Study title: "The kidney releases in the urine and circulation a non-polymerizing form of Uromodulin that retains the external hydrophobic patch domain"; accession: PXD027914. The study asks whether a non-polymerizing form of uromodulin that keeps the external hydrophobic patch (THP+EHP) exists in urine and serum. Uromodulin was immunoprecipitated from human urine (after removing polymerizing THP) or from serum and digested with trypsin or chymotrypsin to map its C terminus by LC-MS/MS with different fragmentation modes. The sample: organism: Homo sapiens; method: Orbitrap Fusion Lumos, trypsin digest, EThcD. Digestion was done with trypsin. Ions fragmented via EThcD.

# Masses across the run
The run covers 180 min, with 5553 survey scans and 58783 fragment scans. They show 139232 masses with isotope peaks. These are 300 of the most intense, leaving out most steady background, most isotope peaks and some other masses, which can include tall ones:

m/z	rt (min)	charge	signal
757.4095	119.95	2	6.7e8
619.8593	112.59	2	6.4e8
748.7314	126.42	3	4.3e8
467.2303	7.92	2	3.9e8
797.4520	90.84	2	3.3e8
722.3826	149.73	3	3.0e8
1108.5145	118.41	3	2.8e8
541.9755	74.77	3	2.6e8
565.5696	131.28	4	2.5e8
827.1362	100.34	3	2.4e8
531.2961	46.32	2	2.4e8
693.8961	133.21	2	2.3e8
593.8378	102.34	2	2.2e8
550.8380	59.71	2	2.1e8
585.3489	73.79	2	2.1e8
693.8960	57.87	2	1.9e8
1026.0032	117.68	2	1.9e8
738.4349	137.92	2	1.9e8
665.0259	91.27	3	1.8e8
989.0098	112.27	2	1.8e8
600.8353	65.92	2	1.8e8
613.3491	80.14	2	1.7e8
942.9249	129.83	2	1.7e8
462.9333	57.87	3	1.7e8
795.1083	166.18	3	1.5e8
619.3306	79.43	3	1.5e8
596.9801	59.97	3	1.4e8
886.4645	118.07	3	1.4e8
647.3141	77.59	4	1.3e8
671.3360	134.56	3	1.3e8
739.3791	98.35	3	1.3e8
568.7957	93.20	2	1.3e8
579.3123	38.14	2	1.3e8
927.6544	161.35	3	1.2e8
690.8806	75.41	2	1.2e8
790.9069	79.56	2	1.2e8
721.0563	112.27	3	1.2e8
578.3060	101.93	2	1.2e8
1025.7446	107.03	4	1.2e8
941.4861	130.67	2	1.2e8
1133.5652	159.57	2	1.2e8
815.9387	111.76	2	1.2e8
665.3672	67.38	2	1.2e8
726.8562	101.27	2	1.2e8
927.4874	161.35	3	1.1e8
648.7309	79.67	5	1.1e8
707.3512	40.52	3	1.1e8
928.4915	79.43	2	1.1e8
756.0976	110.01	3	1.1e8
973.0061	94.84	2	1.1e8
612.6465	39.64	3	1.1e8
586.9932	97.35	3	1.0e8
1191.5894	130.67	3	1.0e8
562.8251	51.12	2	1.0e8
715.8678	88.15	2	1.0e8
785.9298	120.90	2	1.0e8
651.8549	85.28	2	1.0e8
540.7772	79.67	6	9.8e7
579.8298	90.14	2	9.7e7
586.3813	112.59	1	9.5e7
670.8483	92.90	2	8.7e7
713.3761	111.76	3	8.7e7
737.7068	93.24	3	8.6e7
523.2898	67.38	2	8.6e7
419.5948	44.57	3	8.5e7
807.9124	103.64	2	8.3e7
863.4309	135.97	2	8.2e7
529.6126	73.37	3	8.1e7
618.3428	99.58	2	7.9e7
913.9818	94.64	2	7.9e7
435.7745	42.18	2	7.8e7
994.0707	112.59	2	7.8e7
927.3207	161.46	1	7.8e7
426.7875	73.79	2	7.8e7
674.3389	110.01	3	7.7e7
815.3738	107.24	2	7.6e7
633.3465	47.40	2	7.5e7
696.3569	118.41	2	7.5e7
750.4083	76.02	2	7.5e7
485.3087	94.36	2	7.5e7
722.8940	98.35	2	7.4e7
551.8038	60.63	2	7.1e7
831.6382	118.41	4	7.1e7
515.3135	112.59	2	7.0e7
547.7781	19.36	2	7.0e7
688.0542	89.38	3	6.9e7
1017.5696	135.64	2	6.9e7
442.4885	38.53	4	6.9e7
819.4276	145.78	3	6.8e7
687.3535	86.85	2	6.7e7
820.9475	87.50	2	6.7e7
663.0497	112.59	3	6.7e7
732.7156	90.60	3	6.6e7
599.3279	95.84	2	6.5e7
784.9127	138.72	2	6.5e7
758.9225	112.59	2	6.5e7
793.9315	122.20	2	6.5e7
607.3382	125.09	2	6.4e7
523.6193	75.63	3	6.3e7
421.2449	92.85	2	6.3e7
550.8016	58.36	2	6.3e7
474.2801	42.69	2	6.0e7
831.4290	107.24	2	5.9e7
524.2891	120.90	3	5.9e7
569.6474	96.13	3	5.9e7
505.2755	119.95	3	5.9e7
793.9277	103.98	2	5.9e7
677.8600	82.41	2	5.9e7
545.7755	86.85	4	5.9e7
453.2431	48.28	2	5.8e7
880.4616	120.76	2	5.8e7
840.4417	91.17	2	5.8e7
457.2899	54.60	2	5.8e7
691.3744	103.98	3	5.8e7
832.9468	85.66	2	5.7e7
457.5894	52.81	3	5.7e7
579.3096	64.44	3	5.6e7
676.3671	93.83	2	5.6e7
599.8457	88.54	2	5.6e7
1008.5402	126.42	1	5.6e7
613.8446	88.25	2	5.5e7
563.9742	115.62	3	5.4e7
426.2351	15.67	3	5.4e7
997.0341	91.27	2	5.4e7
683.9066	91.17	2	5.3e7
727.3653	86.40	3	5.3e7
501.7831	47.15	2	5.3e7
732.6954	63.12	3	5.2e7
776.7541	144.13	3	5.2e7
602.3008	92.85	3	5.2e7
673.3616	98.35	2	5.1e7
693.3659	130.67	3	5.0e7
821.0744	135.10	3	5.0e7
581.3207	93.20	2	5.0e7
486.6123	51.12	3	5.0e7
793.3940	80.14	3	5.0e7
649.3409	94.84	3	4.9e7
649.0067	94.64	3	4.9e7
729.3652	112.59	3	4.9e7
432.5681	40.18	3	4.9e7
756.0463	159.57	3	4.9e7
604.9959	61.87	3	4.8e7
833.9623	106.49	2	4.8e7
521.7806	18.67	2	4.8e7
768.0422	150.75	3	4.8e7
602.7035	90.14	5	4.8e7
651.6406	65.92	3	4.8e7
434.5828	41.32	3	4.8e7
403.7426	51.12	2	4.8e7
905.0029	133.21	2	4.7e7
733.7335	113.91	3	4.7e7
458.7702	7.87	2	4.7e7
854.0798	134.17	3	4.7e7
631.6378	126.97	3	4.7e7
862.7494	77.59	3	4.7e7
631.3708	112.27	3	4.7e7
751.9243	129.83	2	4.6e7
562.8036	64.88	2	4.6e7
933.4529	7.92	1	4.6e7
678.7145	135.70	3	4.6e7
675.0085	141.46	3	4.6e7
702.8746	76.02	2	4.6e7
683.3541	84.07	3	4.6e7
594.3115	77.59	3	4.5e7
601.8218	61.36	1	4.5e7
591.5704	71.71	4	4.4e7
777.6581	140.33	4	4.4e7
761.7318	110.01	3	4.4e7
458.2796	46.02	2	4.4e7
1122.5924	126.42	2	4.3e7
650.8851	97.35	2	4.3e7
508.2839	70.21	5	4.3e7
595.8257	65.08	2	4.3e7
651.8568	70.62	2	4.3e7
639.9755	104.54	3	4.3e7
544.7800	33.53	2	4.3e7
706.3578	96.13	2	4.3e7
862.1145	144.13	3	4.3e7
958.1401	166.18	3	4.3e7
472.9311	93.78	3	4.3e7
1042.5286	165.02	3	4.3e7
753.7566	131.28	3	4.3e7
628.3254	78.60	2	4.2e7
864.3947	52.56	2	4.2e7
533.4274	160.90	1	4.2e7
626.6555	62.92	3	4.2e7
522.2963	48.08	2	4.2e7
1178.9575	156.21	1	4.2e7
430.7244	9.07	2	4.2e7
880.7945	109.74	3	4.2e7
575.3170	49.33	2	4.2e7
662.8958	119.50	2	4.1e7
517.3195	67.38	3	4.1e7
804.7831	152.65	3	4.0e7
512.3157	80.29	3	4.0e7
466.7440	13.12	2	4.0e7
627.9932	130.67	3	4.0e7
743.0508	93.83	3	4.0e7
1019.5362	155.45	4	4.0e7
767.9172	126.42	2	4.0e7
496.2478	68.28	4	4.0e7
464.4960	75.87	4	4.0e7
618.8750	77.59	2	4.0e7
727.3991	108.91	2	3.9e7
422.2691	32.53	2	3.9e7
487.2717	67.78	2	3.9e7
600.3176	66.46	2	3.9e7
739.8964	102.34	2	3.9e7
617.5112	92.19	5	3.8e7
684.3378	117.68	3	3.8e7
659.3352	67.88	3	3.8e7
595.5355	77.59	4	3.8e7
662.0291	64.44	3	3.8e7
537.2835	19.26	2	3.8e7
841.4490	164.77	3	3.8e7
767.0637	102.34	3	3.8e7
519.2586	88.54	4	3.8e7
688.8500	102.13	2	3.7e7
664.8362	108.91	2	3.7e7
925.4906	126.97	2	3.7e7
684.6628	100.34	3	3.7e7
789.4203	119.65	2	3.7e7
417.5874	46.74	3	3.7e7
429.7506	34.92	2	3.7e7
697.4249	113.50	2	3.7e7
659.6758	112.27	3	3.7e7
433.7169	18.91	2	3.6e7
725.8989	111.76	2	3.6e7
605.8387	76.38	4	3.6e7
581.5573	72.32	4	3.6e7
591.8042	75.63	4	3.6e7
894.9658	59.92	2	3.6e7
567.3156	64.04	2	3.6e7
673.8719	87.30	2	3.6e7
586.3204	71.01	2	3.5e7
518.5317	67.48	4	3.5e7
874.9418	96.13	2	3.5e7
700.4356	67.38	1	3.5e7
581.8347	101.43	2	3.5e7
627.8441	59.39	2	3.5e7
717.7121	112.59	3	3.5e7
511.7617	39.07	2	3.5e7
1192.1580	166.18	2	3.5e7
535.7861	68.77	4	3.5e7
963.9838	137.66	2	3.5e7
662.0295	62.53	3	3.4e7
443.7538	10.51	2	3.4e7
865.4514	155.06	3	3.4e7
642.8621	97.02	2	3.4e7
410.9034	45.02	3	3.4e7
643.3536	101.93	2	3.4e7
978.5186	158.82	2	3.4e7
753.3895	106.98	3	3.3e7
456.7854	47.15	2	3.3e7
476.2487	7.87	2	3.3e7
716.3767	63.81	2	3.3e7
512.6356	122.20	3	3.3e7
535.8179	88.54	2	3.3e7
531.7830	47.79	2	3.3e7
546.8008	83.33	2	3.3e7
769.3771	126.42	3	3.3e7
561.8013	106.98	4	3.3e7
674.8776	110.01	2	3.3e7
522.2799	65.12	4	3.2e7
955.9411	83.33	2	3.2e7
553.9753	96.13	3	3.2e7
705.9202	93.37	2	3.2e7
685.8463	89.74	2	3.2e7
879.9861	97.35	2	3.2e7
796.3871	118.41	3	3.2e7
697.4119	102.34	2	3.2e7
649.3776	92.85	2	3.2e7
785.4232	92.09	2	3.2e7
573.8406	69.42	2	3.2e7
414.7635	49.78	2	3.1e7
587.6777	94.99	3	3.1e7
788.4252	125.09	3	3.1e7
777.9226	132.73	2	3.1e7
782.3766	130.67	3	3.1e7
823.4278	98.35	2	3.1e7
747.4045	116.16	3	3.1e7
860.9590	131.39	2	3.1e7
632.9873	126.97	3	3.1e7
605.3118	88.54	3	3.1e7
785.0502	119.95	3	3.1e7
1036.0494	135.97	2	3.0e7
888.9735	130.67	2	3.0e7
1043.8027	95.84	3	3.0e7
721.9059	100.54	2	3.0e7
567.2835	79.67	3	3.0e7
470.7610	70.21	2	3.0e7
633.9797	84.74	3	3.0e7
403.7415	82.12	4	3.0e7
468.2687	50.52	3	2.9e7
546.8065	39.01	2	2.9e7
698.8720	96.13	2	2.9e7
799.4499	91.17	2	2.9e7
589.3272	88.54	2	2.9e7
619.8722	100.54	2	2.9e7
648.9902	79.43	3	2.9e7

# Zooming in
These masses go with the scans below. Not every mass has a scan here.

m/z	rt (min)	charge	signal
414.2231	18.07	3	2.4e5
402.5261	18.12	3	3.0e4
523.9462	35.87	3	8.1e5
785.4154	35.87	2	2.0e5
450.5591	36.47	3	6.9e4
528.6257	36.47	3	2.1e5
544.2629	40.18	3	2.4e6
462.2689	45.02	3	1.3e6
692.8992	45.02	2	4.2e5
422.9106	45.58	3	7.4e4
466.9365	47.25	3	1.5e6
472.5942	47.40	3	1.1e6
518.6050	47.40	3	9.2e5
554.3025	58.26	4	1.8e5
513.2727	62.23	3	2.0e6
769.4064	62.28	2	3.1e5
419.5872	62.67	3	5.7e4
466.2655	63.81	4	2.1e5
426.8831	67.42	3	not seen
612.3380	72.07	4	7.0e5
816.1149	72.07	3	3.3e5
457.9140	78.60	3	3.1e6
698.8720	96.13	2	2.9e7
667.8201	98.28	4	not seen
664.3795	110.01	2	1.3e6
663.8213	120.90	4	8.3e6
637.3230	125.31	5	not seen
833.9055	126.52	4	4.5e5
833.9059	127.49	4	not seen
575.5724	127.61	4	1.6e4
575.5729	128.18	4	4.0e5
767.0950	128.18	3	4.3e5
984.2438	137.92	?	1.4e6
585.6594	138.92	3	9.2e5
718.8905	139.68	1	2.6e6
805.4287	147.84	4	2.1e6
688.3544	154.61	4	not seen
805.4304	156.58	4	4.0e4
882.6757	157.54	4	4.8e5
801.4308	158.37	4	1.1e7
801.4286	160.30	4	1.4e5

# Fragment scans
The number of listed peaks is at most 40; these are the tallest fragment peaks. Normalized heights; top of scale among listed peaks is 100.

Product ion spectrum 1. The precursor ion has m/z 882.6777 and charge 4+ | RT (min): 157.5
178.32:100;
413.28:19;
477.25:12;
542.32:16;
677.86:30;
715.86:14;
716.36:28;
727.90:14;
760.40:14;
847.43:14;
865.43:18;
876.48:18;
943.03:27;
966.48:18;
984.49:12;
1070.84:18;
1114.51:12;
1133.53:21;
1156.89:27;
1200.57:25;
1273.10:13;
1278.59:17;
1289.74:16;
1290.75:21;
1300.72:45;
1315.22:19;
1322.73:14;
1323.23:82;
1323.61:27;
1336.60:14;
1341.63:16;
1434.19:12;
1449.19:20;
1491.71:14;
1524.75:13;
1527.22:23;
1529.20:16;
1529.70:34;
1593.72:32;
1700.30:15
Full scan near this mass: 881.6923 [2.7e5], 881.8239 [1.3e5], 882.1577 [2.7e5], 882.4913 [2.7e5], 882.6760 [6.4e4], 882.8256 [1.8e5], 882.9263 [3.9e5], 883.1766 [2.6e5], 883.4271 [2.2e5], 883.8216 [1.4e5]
Shortlist:
1. LVC(+57.02)SADALHSENLGEWLADEDGRDLLC(+57.02)ELVK [90%]
What each peak is: 477.25: c4, 715.86: z12^2, 847.43: c8, 865.43: z15^2, 966.48: y16^2, 984.49: c9, 1114.51: c20^2, 1133.53: c30^3, 1200.57: c11, 1273.10: z22^2, 1278.59: c23^2, 1341.63: z23^2, 1449.19: c26^2, 1529.20: c27^2, 1529.70: c27^2 13C, 1593.72: c28^2

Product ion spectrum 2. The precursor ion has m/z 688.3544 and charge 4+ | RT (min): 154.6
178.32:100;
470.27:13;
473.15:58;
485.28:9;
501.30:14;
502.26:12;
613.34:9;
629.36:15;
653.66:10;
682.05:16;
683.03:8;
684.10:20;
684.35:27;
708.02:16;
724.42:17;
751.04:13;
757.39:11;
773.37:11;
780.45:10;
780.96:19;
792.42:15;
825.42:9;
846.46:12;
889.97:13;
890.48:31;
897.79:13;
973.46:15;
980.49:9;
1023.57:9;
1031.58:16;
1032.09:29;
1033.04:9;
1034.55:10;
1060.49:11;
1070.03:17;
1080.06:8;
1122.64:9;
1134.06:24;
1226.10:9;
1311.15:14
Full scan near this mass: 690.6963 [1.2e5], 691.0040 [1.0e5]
Shortlist:
1. LYTTNFSESELKDLVAFYQSPLGK [90%]
What each peak is: 485.28: z5, 501.30: y5, 613.34: z6, 629.36: y6, 684.10: p-17^4, 684.35: p-17^4 13C, 757.39: c6, 773.37: c13^2, 792.42: y7, 825.42: y22^3, 846.46: z15^2, 889.97: z16^2, 973.46: c8, 1060.49: c9, 1070.03: c18^2, 1134.06: c19^2, 1226.10: c21^2, 1311.15: c23^2

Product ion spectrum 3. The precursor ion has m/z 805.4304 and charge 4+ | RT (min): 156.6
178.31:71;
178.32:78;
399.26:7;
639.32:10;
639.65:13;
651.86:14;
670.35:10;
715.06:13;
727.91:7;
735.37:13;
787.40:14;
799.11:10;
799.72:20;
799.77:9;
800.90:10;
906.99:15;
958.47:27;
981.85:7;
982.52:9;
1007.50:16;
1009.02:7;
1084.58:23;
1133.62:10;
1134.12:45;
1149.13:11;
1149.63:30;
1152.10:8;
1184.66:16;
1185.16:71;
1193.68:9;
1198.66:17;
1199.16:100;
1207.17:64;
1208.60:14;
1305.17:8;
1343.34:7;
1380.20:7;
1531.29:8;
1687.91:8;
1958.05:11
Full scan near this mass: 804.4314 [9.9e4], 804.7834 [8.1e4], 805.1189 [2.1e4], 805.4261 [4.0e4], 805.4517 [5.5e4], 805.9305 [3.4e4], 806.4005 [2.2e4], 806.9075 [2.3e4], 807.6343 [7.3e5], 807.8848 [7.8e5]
Shortlist:
1. IFALAESLGGVESLIEHPAIM(+15.99)THASIPAATR [45%]
2. LFALAESLGGVESLIEHPAIM(+15.99)THASIPAATR [15%]
What each peak is, taking the likeliest candidate: 670.35: z13^2, 787.40: z15^2, 981.85: b29^3, 1531.29: c30^2

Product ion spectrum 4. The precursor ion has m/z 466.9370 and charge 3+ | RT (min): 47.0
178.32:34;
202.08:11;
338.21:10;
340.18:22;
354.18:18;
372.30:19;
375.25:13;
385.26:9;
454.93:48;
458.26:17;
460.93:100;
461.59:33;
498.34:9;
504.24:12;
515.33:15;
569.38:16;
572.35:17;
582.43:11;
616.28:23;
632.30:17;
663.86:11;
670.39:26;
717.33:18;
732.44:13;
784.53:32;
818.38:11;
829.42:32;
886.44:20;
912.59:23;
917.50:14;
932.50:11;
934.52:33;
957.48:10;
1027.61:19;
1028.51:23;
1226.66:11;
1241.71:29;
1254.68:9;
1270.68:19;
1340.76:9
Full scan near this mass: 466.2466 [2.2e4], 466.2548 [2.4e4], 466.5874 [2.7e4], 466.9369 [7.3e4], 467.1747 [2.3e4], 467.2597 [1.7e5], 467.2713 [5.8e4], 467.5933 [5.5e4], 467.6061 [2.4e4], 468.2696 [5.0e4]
Shortlist:
1. KLIIPTTQDDVR [99%]
What each peak is: 372.30: c3, 375.25: b7-18^2, 460.93: p-18^3, 504.24: y4, 582.43: c5, 616.28: z5, 632.30: y5, 717.33: z6, 784.53: c7, 818.38: z7, 912.59: c8, 1027.61: c9, 1028.51: z9, 1241.71: c11, 1254.68: z11

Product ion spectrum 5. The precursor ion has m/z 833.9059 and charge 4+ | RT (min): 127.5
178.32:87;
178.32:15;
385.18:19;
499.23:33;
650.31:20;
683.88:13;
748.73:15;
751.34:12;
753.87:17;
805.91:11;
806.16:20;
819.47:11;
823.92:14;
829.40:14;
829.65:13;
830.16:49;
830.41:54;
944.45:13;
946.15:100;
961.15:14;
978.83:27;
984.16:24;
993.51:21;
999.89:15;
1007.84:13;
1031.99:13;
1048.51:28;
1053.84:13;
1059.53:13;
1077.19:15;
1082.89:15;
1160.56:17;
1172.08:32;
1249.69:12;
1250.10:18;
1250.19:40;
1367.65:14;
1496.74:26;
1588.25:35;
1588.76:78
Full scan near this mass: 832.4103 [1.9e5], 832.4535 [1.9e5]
Shortlist:
1. SSFFDQVTVKDDELQAAYEKETANLAEQR [60%]
What each peak is: 753.87: z13^2, 829.40: p-18^4, 829.65: p-17^4, 1031.99: z18^2, 1077.19: z28^3, 1367.65: c24^2, 1588.25: c28^2, 1588.76: c28^2 13C

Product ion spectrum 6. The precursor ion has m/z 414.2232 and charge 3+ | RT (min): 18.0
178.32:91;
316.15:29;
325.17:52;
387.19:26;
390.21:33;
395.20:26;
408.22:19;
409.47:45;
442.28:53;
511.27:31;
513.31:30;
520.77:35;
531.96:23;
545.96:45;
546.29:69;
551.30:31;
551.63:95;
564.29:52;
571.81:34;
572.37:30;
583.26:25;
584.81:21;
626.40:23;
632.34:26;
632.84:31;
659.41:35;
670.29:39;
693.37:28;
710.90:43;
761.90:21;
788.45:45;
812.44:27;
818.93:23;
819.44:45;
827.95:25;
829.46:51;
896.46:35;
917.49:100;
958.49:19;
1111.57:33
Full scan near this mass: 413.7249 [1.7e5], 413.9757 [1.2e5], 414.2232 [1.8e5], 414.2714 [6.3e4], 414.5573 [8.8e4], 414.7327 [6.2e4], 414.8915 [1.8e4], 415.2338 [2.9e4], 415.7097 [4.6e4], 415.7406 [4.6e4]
Shortlist:
1. ISQLISEEHGK [99%]
What each peak is: 325.17: z3, 408.22: p-18^3, 520.77: y9^2, 564.29: y10^2, 572.37: c5, 583.26: z5, 659.41: c6, 670.29: z6, 788.45: c7, 896.46: z8, 917.49: c8, 1111.57: c10

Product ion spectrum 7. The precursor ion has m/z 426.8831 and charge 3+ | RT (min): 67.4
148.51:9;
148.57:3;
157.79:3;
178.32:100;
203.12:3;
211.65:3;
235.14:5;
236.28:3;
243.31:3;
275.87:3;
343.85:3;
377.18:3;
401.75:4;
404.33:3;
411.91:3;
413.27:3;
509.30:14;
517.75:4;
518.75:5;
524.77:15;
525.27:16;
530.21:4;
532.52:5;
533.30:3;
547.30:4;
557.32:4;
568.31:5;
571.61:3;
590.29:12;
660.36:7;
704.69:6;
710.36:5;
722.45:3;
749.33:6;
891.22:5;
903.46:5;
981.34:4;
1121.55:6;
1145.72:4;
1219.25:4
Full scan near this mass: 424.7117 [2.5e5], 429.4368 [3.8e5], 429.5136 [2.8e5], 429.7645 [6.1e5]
Shortlist:
1. VMEWGEMLKR [85%]
What each peak is: 203.12: a2, 377.18: c3, 524.77: y8^2, 525.27: y8^2 13C, 590.29: y9^2, 660.36: z5, 749.33: c6, 903.46: z7, 1121.55: c9

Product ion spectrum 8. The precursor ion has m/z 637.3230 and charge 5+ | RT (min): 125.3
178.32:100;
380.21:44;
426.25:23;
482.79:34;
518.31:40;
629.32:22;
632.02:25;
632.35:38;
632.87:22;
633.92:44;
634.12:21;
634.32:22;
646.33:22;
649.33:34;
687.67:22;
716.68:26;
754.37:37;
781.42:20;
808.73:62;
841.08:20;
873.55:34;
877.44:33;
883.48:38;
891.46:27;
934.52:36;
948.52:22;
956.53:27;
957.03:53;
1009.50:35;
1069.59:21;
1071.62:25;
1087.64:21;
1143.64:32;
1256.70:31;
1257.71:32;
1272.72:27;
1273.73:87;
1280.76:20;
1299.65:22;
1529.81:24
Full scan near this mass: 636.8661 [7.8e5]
Shortlist:
1. RFDNILYISC(+57.02)NPETLAANIAQLHDTHR [30%]
What each peak is: 380.21: b6^2, 629.32: y11-18^2, 633.92: p-17^5, 634.12: p-17^5 13C, 634.32: y17^3, 646.33: b5, 687.67: y18^3, 716.68: y19^3, 754.37: y20^3, 808.73: y21^3, 841.08: z22^3, 891.46: c23^3, 1009.50: y26^3, 1299.65: c10

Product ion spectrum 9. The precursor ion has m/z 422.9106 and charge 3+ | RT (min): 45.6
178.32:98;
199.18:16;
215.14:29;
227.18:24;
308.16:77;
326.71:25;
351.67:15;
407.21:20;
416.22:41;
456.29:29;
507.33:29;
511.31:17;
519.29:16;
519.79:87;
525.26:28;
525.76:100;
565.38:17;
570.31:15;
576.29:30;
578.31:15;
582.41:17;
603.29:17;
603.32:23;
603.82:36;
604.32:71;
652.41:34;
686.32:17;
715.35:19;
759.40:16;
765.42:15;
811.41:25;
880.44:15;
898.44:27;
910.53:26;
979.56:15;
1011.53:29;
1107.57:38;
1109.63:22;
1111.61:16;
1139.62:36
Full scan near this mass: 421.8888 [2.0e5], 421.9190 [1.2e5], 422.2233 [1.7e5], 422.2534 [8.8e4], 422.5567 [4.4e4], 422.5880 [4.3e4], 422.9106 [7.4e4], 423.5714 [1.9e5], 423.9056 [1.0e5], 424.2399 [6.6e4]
Shortlist: no confident match

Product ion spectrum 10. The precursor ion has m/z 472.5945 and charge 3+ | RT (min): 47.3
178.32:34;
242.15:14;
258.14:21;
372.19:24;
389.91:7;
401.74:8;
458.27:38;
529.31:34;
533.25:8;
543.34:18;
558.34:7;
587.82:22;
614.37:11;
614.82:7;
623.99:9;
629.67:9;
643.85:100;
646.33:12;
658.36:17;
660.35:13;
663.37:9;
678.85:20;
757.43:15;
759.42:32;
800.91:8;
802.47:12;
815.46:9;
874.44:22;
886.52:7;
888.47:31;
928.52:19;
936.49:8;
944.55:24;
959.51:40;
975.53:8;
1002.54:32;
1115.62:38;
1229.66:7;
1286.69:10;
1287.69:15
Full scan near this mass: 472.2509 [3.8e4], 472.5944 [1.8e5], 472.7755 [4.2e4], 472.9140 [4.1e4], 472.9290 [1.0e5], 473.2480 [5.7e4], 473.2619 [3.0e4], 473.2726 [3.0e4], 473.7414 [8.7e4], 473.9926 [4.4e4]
Shortlist:
1. LQAQAMVDKLNGK [99%]
What each peak is: 242.15: b2, 458.27: c4, 529.31: c5, 543.34: z5, 587.82: y11^2, 643.85: c12^2, 658.36: z6, 660.35: c6, 757.43: z7, 759.42: c7, 874.44: c8, 888.47: z8, 959.51: z9, 975.53: y9, 1002.54: c9, 1115.62: c10, 1229.66: c11, 1286.69: c12, 1287.69: c12 13C

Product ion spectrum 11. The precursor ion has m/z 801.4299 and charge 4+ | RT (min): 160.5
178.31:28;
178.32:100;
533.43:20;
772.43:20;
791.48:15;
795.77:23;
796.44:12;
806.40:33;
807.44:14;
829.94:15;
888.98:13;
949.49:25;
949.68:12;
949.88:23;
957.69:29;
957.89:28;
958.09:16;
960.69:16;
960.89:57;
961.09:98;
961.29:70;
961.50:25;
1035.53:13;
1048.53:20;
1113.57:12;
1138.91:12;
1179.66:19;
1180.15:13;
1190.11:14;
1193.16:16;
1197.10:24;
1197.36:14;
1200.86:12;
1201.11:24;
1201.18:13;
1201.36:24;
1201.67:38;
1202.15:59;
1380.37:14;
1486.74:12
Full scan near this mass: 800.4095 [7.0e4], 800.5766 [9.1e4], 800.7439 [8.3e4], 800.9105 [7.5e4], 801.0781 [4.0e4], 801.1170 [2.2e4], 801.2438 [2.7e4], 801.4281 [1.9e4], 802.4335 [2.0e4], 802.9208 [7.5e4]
Shortlist:
1. IFALAESLGGVESLIEHPAIMTHASIPAATR [45%]
2. LFALAESLGGVESLIEHPAIMTHASIPAATR [15%]
What each peak is, taking the likeliest candidate: 1113.57: y21-18^2

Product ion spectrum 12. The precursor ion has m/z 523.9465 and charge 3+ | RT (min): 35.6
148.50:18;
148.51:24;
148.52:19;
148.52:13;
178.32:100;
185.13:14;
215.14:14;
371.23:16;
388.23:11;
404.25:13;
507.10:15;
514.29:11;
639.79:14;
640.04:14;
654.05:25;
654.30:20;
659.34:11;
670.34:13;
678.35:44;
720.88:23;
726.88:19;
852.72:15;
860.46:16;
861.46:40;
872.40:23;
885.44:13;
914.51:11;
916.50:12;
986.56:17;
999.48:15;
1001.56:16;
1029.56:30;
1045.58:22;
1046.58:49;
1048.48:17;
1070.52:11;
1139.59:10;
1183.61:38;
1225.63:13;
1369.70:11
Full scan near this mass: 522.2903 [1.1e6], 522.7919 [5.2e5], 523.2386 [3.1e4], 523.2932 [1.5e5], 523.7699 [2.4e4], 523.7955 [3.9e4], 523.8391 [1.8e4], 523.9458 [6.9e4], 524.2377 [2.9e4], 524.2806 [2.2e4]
Shortlist:
1. TLNSSHEVNALSVAK [99%]
What each peak is: 215.14: b2, 371.23: int ALSV, 388.23: z4, 404.25: y4, 670.34: z13^2, 678.35: y13^2, 720.88: c14^2, 726.88: z14^2, 885.44: c8, 914.51: z9, 999.48: c9, 1070.52: c10, 1183.61: c11, 1225.63: z12, 1369.70: c13

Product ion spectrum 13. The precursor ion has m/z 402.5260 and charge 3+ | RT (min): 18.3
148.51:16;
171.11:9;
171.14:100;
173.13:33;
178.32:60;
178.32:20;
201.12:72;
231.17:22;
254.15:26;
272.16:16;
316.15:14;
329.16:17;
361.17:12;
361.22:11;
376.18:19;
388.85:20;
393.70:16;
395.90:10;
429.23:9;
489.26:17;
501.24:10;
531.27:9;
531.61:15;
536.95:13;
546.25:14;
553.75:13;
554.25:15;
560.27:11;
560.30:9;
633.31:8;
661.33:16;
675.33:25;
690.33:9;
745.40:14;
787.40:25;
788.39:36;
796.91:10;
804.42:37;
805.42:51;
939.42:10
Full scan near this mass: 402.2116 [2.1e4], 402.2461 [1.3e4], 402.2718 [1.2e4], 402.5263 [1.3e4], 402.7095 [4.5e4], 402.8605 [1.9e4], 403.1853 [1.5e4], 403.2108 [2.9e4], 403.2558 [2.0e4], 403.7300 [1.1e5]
Shortlist:
1. VDNAEYVMHK [90%]
What each peak is: 546.25: c5, 553.75: y9^2, 554.25: y9^2 13C, 661.33: z5, 939.42: c8
Looks chimeric with: SLDIGGDK [z=2] - 201.12: b2, 316.15: b3, 376.18: y4, 429.23: b4, 489.26: y5

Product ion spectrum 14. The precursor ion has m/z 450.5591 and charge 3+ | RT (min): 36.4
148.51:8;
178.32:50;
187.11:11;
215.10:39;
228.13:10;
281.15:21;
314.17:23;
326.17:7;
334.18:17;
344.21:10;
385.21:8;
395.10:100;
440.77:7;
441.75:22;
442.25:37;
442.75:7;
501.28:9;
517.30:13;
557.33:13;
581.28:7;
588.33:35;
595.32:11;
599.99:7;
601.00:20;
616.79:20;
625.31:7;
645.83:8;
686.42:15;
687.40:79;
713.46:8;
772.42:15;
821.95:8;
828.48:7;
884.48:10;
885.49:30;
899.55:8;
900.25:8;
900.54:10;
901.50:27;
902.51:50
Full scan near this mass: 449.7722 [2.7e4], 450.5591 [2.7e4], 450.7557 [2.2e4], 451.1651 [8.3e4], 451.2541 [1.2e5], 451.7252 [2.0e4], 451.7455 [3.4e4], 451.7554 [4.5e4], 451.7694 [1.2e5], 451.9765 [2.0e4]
Shortlist:
1. ATDEKEKDLMAV [60%]
What each peak is: 581.28: b10^2, 616.79: b11^2, 625.31: c11^2

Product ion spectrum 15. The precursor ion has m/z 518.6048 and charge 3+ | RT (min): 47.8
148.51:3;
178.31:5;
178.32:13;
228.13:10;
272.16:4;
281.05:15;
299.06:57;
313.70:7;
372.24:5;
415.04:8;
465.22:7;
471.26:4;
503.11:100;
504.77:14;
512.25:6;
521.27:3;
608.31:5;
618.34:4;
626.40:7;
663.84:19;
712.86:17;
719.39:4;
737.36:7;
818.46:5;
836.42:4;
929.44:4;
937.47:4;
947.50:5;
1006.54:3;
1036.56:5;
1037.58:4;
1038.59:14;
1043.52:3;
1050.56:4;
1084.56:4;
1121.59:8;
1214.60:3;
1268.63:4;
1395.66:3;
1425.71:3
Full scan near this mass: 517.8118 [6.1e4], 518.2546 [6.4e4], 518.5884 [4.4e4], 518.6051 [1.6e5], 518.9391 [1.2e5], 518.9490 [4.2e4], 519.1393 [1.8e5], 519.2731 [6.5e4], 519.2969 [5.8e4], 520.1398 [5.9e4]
Shortlist:
1. LNPEHEVTIAM(+15.99)VGK [99%]
What each peak is: 228.13: b2, 471.26: c4, 521.27: y5, 608.31: c5, 618.34: z6, 663.84: y12^2, 712.86: c13^2, 719.39: z7, 737.36: c6, 818.46: z8, 836.42: c7, 937.47: c8, 947.50: z9, 1050.56: c9, 1084.56: z10, 1121.59: c10, 1268.63: c11

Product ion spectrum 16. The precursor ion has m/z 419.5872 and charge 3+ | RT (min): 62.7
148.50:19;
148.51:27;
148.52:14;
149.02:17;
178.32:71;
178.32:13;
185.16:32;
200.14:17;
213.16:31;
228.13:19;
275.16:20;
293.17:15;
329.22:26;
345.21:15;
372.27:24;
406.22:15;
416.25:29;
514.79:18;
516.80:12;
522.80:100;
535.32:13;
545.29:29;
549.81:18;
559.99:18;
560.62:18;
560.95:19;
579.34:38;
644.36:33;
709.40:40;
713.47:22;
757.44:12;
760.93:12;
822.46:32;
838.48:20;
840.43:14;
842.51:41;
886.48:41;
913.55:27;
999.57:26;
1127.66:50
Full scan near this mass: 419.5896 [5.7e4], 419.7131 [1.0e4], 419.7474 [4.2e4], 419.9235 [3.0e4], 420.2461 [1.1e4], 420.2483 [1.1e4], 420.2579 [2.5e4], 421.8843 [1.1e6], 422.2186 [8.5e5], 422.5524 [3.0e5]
Shortlist:
1. VLDAEVLELKK [99%]
What each peak is: 185.16: a2, 213.16: b2, 345.21: c3, 372.27: z3, 416.25: c4, 514.79: z9^2, 522.80: y9^2, 545.29: c5, 579.34: y10^2, 644.36: c6, 713.47: z6, 757.44: c7, 842.51: z7, 886.48: c8, 913.55: z8, 999.57: c9, 1127.66: c10

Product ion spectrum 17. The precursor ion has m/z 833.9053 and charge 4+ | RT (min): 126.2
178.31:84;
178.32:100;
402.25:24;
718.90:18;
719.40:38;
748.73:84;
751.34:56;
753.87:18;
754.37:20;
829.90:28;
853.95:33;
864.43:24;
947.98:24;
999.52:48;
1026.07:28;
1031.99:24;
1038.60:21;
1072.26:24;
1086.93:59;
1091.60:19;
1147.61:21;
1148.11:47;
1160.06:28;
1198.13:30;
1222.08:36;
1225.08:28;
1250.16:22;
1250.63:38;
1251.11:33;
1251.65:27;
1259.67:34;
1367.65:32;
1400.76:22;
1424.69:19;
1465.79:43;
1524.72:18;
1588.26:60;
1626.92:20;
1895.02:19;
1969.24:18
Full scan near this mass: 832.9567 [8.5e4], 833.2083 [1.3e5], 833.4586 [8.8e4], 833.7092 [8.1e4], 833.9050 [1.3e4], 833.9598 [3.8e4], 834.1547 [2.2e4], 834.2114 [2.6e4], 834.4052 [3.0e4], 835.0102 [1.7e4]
Shortlist:
1. SSFFDQVTVKDDELQAAYEKETANLAEQR [60%]
What each peak is: 753.87: z13^2, 754.37: z13^2 13C, 1031.99: z18^2, 1160.06: c20^2, 1367.65: c24^2, 1424.69: z25^2, 1588.26: c28^2

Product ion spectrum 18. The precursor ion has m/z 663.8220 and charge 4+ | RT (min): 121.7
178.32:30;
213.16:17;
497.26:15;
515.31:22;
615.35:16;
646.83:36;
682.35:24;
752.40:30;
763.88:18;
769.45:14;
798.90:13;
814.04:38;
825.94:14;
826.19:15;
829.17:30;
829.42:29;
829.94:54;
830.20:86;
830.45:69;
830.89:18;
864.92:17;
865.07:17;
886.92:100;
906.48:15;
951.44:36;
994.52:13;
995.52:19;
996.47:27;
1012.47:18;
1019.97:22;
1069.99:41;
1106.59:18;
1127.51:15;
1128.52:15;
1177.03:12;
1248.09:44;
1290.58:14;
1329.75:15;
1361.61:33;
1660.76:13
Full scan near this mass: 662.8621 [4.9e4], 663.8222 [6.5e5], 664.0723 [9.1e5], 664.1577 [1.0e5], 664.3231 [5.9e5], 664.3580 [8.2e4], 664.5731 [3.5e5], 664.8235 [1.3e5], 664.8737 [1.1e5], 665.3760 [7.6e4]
Shortlist:
1. LVANAEHEDMYAAIDSLYDKLDR [99%]
What each peak is: 213.16: b2, 497.26: z8^2, 515.31: z4, 615.35: c6, 646.83: z11^2, 682.35: z12^2, 752.40: c7, 763.88: z13^2, 814.04: y21^3, 830.89: c15^2, 886.92: z15^2, 906.48: z7, 951.44: z16^2, 994.52: z8+1, 996.47: c9, 1012.47: c18^2, 1019.97: z17^2, 1069.99: c19^2, 1127.51: c10, 1128.52: c10 13C, 1177.03: z20^2, 1248.09: c22^2, 1290.58: c11, 1361.61: c12, 1660.76: c15

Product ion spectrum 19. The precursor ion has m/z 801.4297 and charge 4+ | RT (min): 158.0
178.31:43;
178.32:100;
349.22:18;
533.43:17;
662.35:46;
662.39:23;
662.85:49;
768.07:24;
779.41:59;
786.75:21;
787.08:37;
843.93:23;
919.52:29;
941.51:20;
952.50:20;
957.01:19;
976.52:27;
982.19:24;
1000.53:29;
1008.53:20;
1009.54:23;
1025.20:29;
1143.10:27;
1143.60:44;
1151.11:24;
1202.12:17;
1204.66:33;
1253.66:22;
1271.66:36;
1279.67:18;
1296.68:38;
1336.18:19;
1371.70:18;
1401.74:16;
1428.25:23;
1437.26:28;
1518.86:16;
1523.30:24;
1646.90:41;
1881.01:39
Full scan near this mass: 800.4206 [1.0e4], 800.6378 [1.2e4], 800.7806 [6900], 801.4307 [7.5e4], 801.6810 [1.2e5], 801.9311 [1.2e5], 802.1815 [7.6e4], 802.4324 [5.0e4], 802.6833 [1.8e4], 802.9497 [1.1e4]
Shortlist:
1. IFALAESLGGVESLIEHPAIMTHASIPAATR [75%]
2. LFALAESLGGVESLIEHPAIMTHASIPAATR [25%]
What each peak is, taking the likeliest candidate: 349.22: c3, 662.35: z13^2, 662.39: c6, 662.85: z13^2 13C, 779.41: z15^2, 786.75: y23^3, 787.08: y23^3 13C, 843.93: z16^2, 919.52: c9, 941.51: b10-18, 952.50: z28^3, 957.01: z18^2, 976.52: c19^2, 982.19: c29^3, 1000.53: z19^2, 1008.53: z10, 1009.54: z10+1, 1025.20: z30^3, 1143.10: z22^2, 1143.60: z22^2 13C, 1151.11: y22^2, 1204.66: c12, 1253.66: z12+1, 1271.66: z25^2, 1279.67: y25^2, 1296.68: c25^2, 1336.18: z26^2, 1371.70: z27^2, 1401.74: c27^2, 1428.25: z28^2, 1437.26: c28^2, 1523.30: c30^2, 1646.90: c16, 1881.01: c18

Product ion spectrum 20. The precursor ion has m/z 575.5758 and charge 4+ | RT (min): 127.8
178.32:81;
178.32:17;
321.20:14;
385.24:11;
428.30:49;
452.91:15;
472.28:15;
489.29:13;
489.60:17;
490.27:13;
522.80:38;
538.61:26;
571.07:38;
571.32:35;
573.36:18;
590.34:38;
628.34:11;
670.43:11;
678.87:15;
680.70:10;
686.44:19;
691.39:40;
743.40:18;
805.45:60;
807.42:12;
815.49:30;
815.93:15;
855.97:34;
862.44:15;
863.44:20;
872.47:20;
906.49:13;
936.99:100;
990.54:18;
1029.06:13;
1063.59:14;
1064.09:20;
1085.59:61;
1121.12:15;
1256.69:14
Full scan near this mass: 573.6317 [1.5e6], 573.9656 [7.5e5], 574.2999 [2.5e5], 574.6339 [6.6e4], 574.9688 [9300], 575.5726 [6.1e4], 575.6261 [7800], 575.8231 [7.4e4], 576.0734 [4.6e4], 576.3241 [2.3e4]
Shortlist:
1. RFAPTTKPQDLTQEIEALLK [90%]
What each peak is: 321.20: c2, 428.30: z4, 452.91: b12^3, 489.29: c4, 522.80: y9^2, 538.61: b14^3, 571.07: p-18^4, 571.32: p-17^4, 573.36: y5, 590.34: c5, 628.34: b11^2, 670.43: z6, 678.87: b12^2, 680.70: b18^3, 686.44: y6, 691.39: c6, 805.45: z14^2, 807.42: b14^2, 815.49: y7, 815.93: c14^2, 855.97: z15^2, 872.47: c15^2, 906.49: z16^2, 936.99: c16^2, 990.54: z18^2, 1029.06: c18^2, 1085.59: c19^2, 1256.69: z11

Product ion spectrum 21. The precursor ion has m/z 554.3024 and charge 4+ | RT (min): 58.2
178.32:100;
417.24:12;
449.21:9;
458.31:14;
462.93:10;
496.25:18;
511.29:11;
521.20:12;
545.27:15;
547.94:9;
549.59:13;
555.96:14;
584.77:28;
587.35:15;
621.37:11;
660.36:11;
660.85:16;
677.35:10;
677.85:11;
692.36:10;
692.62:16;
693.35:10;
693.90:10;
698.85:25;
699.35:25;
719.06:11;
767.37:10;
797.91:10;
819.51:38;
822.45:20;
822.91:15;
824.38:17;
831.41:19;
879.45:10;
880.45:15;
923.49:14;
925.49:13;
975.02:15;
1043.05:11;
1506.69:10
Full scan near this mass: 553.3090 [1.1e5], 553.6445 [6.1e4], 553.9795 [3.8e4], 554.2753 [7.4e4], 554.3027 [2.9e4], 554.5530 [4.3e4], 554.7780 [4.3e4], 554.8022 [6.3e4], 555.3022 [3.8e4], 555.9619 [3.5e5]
Shortlist:
1. KALQYVVDNDRDSLTIVHK [90%]
What each peak is: 458.31: c4, 621.37: c5, 660.36: c11^2, 698.85: z12^2, 699.35: z12^2 13C, 797.91: z14^2, 819.51: c7, 879.45: z15^2, 1043.05: c18^2

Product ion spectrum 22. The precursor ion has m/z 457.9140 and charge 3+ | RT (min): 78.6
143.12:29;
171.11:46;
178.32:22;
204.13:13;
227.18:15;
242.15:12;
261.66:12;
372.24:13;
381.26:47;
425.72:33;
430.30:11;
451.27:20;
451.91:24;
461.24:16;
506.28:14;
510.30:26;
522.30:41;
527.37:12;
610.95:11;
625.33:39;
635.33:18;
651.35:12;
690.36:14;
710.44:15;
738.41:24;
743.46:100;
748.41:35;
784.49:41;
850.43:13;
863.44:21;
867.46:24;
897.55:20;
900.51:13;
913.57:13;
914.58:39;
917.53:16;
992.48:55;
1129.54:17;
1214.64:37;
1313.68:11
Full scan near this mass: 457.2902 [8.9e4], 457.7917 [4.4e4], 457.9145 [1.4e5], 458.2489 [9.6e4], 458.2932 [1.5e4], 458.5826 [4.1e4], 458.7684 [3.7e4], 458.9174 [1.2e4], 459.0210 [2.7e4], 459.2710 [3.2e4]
Shortlist:
1. ILHEDLEAYLR [99%]
What each peak is: 227.18: b2, 261.66: y4^2, 381.26: c3, 425.72: b7^2, 451.27: y3, 451.91: p-18^3, 461.24: b8^2, 506.28: z4, 510.30: c4, 522.30: y4, 625.33: c5, 635.33: z5, 651.35: y5, 738.41: c6, 748.41: z6, 850.43: b7, 863.44: z7, 867.46: c7, 992.48: z8, 1129.54: z9, 1214.64: c10
Looks chimeric with: GIAEIIIGK [z=2] - 171.11: b2, 204.13: y2, 242.15: b3, 430.30: y4, 710.44: b7, 743.46: y7

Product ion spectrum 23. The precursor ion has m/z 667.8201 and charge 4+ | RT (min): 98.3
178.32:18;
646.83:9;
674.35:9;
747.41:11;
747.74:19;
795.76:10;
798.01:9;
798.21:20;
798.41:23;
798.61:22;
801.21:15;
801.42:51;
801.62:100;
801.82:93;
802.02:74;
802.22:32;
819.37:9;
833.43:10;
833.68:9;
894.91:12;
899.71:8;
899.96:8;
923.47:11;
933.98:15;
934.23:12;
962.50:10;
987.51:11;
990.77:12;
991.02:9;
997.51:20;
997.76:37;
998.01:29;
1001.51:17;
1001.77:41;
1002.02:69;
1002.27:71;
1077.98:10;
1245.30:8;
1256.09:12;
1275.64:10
Compared with scan 18, this peptide measures about 15.99 Da heavier. The peaks in common include that scan's z11^2. Shifted by that mass, divided by the ion's charge: that scan's c19^2 to 1077.98, c22^2 to 1256.09, y21^3 to 819.37, z15^2 to 894.91.
Shortlist:
1. LVANAEHEDM(+15.99)YAAIDSLYDKLDR [60%]
What each peak is: 646.83: z11^2, 819.37: y21^3, 894.91: z15^2, 1077.98: c19^2, 1256.09: c22^2

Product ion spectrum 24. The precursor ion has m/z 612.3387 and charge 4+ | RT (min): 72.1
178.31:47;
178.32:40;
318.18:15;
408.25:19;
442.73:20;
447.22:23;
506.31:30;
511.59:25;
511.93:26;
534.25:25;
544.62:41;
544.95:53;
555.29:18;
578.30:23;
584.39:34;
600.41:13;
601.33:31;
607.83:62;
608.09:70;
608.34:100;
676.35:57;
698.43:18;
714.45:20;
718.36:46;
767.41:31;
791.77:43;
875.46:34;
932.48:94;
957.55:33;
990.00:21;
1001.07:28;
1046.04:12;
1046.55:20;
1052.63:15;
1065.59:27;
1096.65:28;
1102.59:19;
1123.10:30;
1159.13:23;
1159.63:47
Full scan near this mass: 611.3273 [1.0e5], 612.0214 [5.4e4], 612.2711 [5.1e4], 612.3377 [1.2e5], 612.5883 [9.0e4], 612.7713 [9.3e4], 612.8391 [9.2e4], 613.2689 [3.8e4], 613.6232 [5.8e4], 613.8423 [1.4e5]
Shortlist:
1. GKDESRPPQPIETPVTNNIILK [99%]
What each peak is: 318.18: c3, 408.25: y7^2, 442.73: c8^2, 447.22: c4, 506.31: y9^2, 511.59: b14^3, 511.93: b14^3 13C, 534.25: c5, 544.62: b15^3, 544.95: b15^3 13C, 555.29: c10^2, 578.30: b16^3, 584.39: z5, 600.41: y5, 607.83: p-18^4, 608.09: p-17^4, 608.34: p-17^4 13C, 676.35: c12^2, 698.43: z6, 714.45: y6, 718.36: b13^2, 767.41: b21^3, 791.77: z21^3, 875.46: c16^2, 932.48: c17^2, 957.55: z17^2, 1001.07: z18^2, 1046.04: c19^2, 1046.55: c19^2 13C, 1065.59: z19^2, 1096.65: z10, 1102.59: c20^2, 1123.10: z20^2, 1159.13: c21^2, 1159.63: c21^2 13C

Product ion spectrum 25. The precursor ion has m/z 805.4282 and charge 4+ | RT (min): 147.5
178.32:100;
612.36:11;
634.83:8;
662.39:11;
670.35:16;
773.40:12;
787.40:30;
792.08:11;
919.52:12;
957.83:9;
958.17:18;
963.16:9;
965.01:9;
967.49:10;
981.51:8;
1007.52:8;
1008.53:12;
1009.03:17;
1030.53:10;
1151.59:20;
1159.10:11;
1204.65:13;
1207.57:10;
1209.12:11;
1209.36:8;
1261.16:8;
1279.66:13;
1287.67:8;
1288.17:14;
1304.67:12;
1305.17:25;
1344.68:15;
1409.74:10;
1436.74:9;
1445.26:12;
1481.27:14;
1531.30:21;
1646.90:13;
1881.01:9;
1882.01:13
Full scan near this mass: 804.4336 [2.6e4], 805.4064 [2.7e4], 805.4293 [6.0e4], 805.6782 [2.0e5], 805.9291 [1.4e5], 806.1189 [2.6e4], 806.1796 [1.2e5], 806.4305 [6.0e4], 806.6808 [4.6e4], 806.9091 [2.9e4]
Shortlist:
1. IFALAESLGGVESLIEHPAIM(+15.99)THASIPAATR [75%]
2. LFALAESLGGVESLIEHPAIM(+15.99)THASIPAATR [25%]
What each peak is, taking the likeliest candidate: 612.36: z6, 634.83: z12^2, 662.39: c6, 670.35: z13^2, 787.40: z15^2, 792.08: y23^3, 919.52: c9, 957.83: z28^3, 958.17: b28^3, 963.16: y28^3, 965.01: z18^2, 981.51: z29^3, 1007.52: y10-17, 1008.53: z10, 1030.53: z30^3, 1159.10: y22^2, 1204.65: c12, 1261.16: c24^2, 1279.66: z25^2, 1287.67: y25^2, 1288.17: y25^2 13C, 1304.67: c25^2, 1305.17: c25^2 13C, 1409.74: c27^2, 1436.74: z14, 1445.26: c28^2, 1531.30: c30^2, 1646.90: c16, 1881.01: c18, 1882.01: c18 13C

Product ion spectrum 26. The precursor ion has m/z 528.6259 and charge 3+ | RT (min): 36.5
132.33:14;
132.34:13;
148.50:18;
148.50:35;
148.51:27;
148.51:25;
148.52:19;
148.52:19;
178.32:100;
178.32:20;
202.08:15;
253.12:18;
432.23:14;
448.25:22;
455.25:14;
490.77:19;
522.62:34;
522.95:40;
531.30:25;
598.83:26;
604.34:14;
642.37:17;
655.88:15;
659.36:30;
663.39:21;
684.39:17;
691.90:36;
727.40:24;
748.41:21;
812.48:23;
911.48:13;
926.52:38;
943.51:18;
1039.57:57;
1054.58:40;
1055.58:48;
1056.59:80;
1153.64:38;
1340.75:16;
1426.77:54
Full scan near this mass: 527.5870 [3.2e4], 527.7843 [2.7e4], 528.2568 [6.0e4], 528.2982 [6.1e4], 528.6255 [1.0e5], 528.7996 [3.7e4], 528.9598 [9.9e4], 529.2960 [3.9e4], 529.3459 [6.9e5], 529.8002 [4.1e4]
Shortlist: unknown

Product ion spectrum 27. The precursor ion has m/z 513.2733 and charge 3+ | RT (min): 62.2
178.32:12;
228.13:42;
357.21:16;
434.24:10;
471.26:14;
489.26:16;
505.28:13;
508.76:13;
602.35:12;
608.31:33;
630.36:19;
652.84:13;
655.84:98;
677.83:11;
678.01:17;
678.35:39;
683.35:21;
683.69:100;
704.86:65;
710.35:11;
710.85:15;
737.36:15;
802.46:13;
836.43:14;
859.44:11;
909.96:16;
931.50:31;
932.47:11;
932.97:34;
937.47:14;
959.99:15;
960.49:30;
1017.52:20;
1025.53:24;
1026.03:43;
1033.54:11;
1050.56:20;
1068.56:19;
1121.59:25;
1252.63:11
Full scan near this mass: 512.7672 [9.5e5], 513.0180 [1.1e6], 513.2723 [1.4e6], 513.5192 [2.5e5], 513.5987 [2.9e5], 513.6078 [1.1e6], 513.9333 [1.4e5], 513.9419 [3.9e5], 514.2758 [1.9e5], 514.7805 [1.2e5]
Against scan 15, this peptide measures about 15.99 Da lighter. Shared peaks include that scan's b2, c4, c5, c6, c7, c8, c9 and c10. Moved by the same mass, divided by the ion's charge: scan 15's c11 to 1252.63, c13^2 to 704.86, y5 to 505.28, y12^2 to 655.84, z6 to 602.35.
Shortlist:
1. LNPEHEVTIAMVGK [99%]
What each peak is: 228.13: b2, 434.24: y4, 471.26: c4, 489.26: z5, 505.28: y5, 602.35: z6, 608.31: c5, 655.84: y12^2, 704.86: c13^2, 737.36: c6, 802.46: z8, 836.43: c7, 931.50: z9, 937.47: c8, 1033.54: b9, 1050.56: c9, 1068.56: z10, 1121.59: c10, 1252.63: c11

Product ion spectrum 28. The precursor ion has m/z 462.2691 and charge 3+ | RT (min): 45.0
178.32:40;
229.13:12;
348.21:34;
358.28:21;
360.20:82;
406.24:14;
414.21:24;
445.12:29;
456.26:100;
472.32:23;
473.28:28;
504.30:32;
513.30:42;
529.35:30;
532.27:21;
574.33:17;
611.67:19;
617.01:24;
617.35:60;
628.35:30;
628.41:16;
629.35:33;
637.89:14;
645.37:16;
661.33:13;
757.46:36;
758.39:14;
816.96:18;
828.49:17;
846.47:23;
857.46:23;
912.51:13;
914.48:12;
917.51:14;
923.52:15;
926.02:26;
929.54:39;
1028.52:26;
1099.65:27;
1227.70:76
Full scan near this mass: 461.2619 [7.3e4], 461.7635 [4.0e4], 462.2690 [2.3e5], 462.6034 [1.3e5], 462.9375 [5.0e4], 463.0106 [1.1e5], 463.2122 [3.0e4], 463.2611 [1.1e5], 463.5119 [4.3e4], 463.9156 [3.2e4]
Shortlist:
1. IKVNGVEATLGQR [99%]
What each peak is: 358.28: c3, 360.20: y3, 406.24: b8^2, 456.26: p-18^3, 472.32: c4, 473.28: y4, 504.30: b10-18^2, 513.30: b10^2, 529.35: c5, 574.33: y5, 628.35: z12^2, 628.41: c6, 629.35: z6, 645.37: y6, 757.46: c7, 758.39: z7, 828.49: c8, 857.46: z8, 912.51: b9, 914.48: z9, 929.54: c9, 1028.52: z10, 1099.65: c11, 1227.70: c12

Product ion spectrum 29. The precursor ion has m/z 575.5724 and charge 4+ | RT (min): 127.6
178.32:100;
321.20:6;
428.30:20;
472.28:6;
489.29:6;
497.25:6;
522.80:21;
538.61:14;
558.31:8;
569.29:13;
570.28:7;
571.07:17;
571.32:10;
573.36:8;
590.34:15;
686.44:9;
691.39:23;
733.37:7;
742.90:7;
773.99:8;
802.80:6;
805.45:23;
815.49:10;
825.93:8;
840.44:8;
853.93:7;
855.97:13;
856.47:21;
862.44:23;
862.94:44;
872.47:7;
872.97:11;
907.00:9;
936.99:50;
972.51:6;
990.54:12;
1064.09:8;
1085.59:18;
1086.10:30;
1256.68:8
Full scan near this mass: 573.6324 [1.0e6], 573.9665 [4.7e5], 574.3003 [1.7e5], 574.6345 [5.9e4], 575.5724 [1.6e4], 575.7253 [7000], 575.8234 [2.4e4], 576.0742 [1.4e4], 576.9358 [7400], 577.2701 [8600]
The same precursor as scan 20 and at about the same time. Shared peaks include that scan's y6, y7, y9^2, z4, z11, z14^2, z15^2 and z18^2.
Shortlist:
1. RFAPTTKPQDLTQEIEALLK [99%]
What each peak is: 321.20: c2, 428.30: z4, 489.29: c4, 522.80: y9^2, 538.61: b14^3, 571.07: p-18^4, 571.32: p-17^4, 573.36: y5, 590.34: c5, 686.44: y6, 691.39: c6, 742.90: b13^2, 805.45: z14^2, 815.49: y7, 855.97: z15^2, 856.47: z15^2 13C, 872.47: c15^2, 872.97: c15^2 13C, 936.99: c16^2, 972.51: c17^2, 990.54: z18^2, 1085.59: c19^2, 1086.10: c19^2 13C, 1256.68: z11

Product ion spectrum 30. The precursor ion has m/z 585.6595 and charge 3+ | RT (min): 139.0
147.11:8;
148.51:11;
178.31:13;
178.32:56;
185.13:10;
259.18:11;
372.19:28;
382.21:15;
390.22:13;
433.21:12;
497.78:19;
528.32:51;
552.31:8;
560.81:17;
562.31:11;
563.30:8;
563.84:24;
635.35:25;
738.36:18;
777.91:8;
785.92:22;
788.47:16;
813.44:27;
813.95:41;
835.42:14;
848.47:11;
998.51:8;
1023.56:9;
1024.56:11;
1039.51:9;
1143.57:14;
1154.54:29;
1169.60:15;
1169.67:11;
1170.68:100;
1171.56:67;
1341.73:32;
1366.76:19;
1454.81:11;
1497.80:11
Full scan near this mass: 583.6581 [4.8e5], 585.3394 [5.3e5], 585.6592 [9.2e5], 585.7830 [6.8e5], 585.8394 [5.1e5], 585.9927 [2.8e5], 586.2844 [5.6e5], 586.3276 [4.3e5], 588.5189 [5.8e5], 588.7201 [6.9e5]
Shortlist:
1. ALGMDGHLVILGFLGGGK [99%]
What each peak is: 147.11: y1, 185.13: b2, 259.18: c3, 390.22: c4, 560.81: b11^2, 562.31: z6, 635.35: y7, 777.91: z16^2, 785.92: y16^2, 813.44: c17^2, 813.95: c17^2 13C, 1024.56: c10, 1341.73: c13, 1366.76: z14, 1454.81: c14, 1497.80: z15

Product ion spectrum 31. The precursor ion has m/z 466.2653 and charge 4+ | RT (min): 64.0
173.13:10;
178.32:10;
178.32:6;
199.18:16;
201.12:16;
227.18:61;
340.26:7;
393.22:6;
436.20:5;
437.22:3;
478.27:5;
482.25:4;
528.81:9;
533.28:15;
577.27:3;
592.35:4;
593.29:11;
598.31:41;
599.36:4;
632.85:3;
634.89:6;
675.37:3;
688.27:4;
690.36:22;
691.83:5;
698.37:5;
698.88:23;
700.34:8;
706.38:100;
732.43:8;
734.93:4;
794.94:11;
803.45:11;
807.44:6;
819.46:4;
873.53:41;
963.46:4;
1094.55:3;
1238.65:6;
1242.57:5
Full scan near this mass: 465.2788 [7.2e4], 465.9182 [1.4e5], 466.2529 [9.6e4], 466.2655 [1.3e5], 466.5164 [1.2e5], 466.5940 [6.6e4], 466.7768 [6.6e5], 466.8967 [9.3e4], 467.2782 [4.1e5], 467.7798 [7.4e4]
Shortlist:
1. LSGRPAETVKLVEAYTK [90%]
What each peak is: 173.13: a2, 201.12: b2, 478.27: z13^3, 528.81: c10^2, 593.29: y5-18, 599.36: c6, 632.85: z11^2, 634.89: c12^2, 734.93: c14^2, 794.94: z14^2, 807.44: z7

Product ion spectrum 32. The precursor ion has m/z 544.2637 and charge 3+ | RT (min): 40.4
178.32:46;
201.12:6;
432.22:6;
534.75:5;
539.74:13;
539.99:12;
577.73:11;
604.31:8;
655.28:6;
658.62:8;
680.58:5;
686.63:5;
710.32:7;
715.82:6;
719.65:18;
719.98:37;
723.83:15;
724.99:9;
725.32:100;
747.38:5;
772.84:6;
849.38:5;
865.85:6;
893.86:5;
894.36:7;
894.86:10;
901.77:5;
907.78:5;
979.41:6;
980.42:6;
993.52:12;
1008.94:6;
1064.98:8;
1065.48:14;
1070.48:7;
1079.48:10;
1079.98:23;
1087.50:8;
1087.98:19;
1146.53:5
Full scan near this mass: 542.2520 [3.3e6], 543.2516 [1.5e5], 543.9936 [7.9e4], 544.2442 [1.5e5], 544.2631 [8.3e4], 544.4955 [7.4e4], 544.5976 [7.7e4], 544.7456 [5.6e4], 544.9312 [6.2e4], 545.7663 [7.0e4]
Shortlist:
1. ALSEVTEHC(+57.02)TDAGLK [60%]
What each peak is: 715.82: z13^2, 723.83: y13^2, 747.38: c7

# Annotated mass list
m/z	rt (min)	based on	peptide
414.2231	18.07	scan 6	ISQLISEEHGK
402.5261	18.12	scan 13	VDNAEYVMHK
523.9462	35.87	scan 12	TLNSSHEVNALSVAK
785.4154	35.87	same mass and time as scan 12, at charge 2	TLNSSHEVNALSVAK
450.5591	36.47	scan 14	ATDEKEKDLMAV (uncertain)
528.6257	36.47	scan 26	no label
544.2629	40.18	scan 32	ALSEVTEHC(+57.02)TDAGLK (uncertain)
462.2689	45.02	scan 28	IKVNGVEATLGQR
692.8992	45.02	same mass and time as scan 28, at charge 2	IKVNGVEATLGQR
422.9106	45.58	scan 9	no label
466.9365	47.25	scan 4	KLIIPTTQDDVR
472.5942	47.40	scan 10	LQAQAMVDKLNGK
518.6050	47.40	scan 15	LNPEHEVTIAM(+15.99)VGK
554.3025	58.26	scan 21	KALQYVVDNDRDSLTIVHK
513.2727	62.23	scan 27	LNPEHEVTIAMVGK
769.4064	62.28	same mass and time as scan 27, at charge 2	LNPEHEVTIAMVGK
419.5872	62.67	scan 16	VLDAEVLELKK
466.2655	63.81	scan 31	LSGRPAETVKLVEAYTK
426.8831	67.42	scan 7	VMEWGEMLKR
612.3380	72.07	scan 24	GKDESRPPQPIETPVTNNIILK
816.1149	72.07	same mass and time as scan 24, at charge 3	GKDESRPPQPIETPVTNNIILK
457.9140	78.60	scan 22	ILHEDLEAYLR
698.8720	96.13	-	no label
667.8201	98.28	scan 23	LVANAEHEDM(+15.99)YAAIDSLYDKLDR (uncertain)
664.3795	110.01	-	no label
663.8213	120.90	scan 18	LVANAEHEDMYAAIDSLYDKLDR
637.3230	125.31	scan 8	RFDNILYISC(+57.02)NPETLAANIAQLHDTHR (only a guess)
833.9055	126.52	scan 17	SSFFDQVTVKDDELQAAYEKETANLAEQR (uncertain)
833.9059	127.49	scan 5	SSFFDQVTVKDDELQAAYEKETANLAEQR (uncertain)
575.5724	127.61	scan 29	RFAPTTKPQDLTQEIEALLK
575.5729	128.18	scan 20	RFAPTTKPQDLTQEIEALLK
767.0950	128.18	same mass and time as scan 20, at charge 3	RFAPTTKPQDLTQEIEALLK
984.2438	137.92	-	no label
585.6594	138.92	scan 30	ALGMDGHLVILGFLGGGK
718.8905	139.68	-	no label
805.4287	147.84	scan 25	IFALAESLGGVESLIEHPAIM(+15.99)THASIPAATR (I or L uncertain)
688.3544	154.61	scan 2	LYTTNFSESELKDLVAFYQSPLGK
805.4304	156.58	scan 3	IFALAESLGGVESLIEHPAIM(+15.99)THASIPAATR (only a guess)
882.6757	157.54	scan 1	LVC(+57.02)SADALHSENLGEWLADEDGRDLLC(+57.02)ELVK
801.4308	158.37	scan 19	IFALAESLGGVESLIEHPAIMTHASIPAATR (I or L uncertain)
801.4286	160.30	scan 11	IFALAESLGGVESLIEHPAIMTHASIPAATR (only a guess)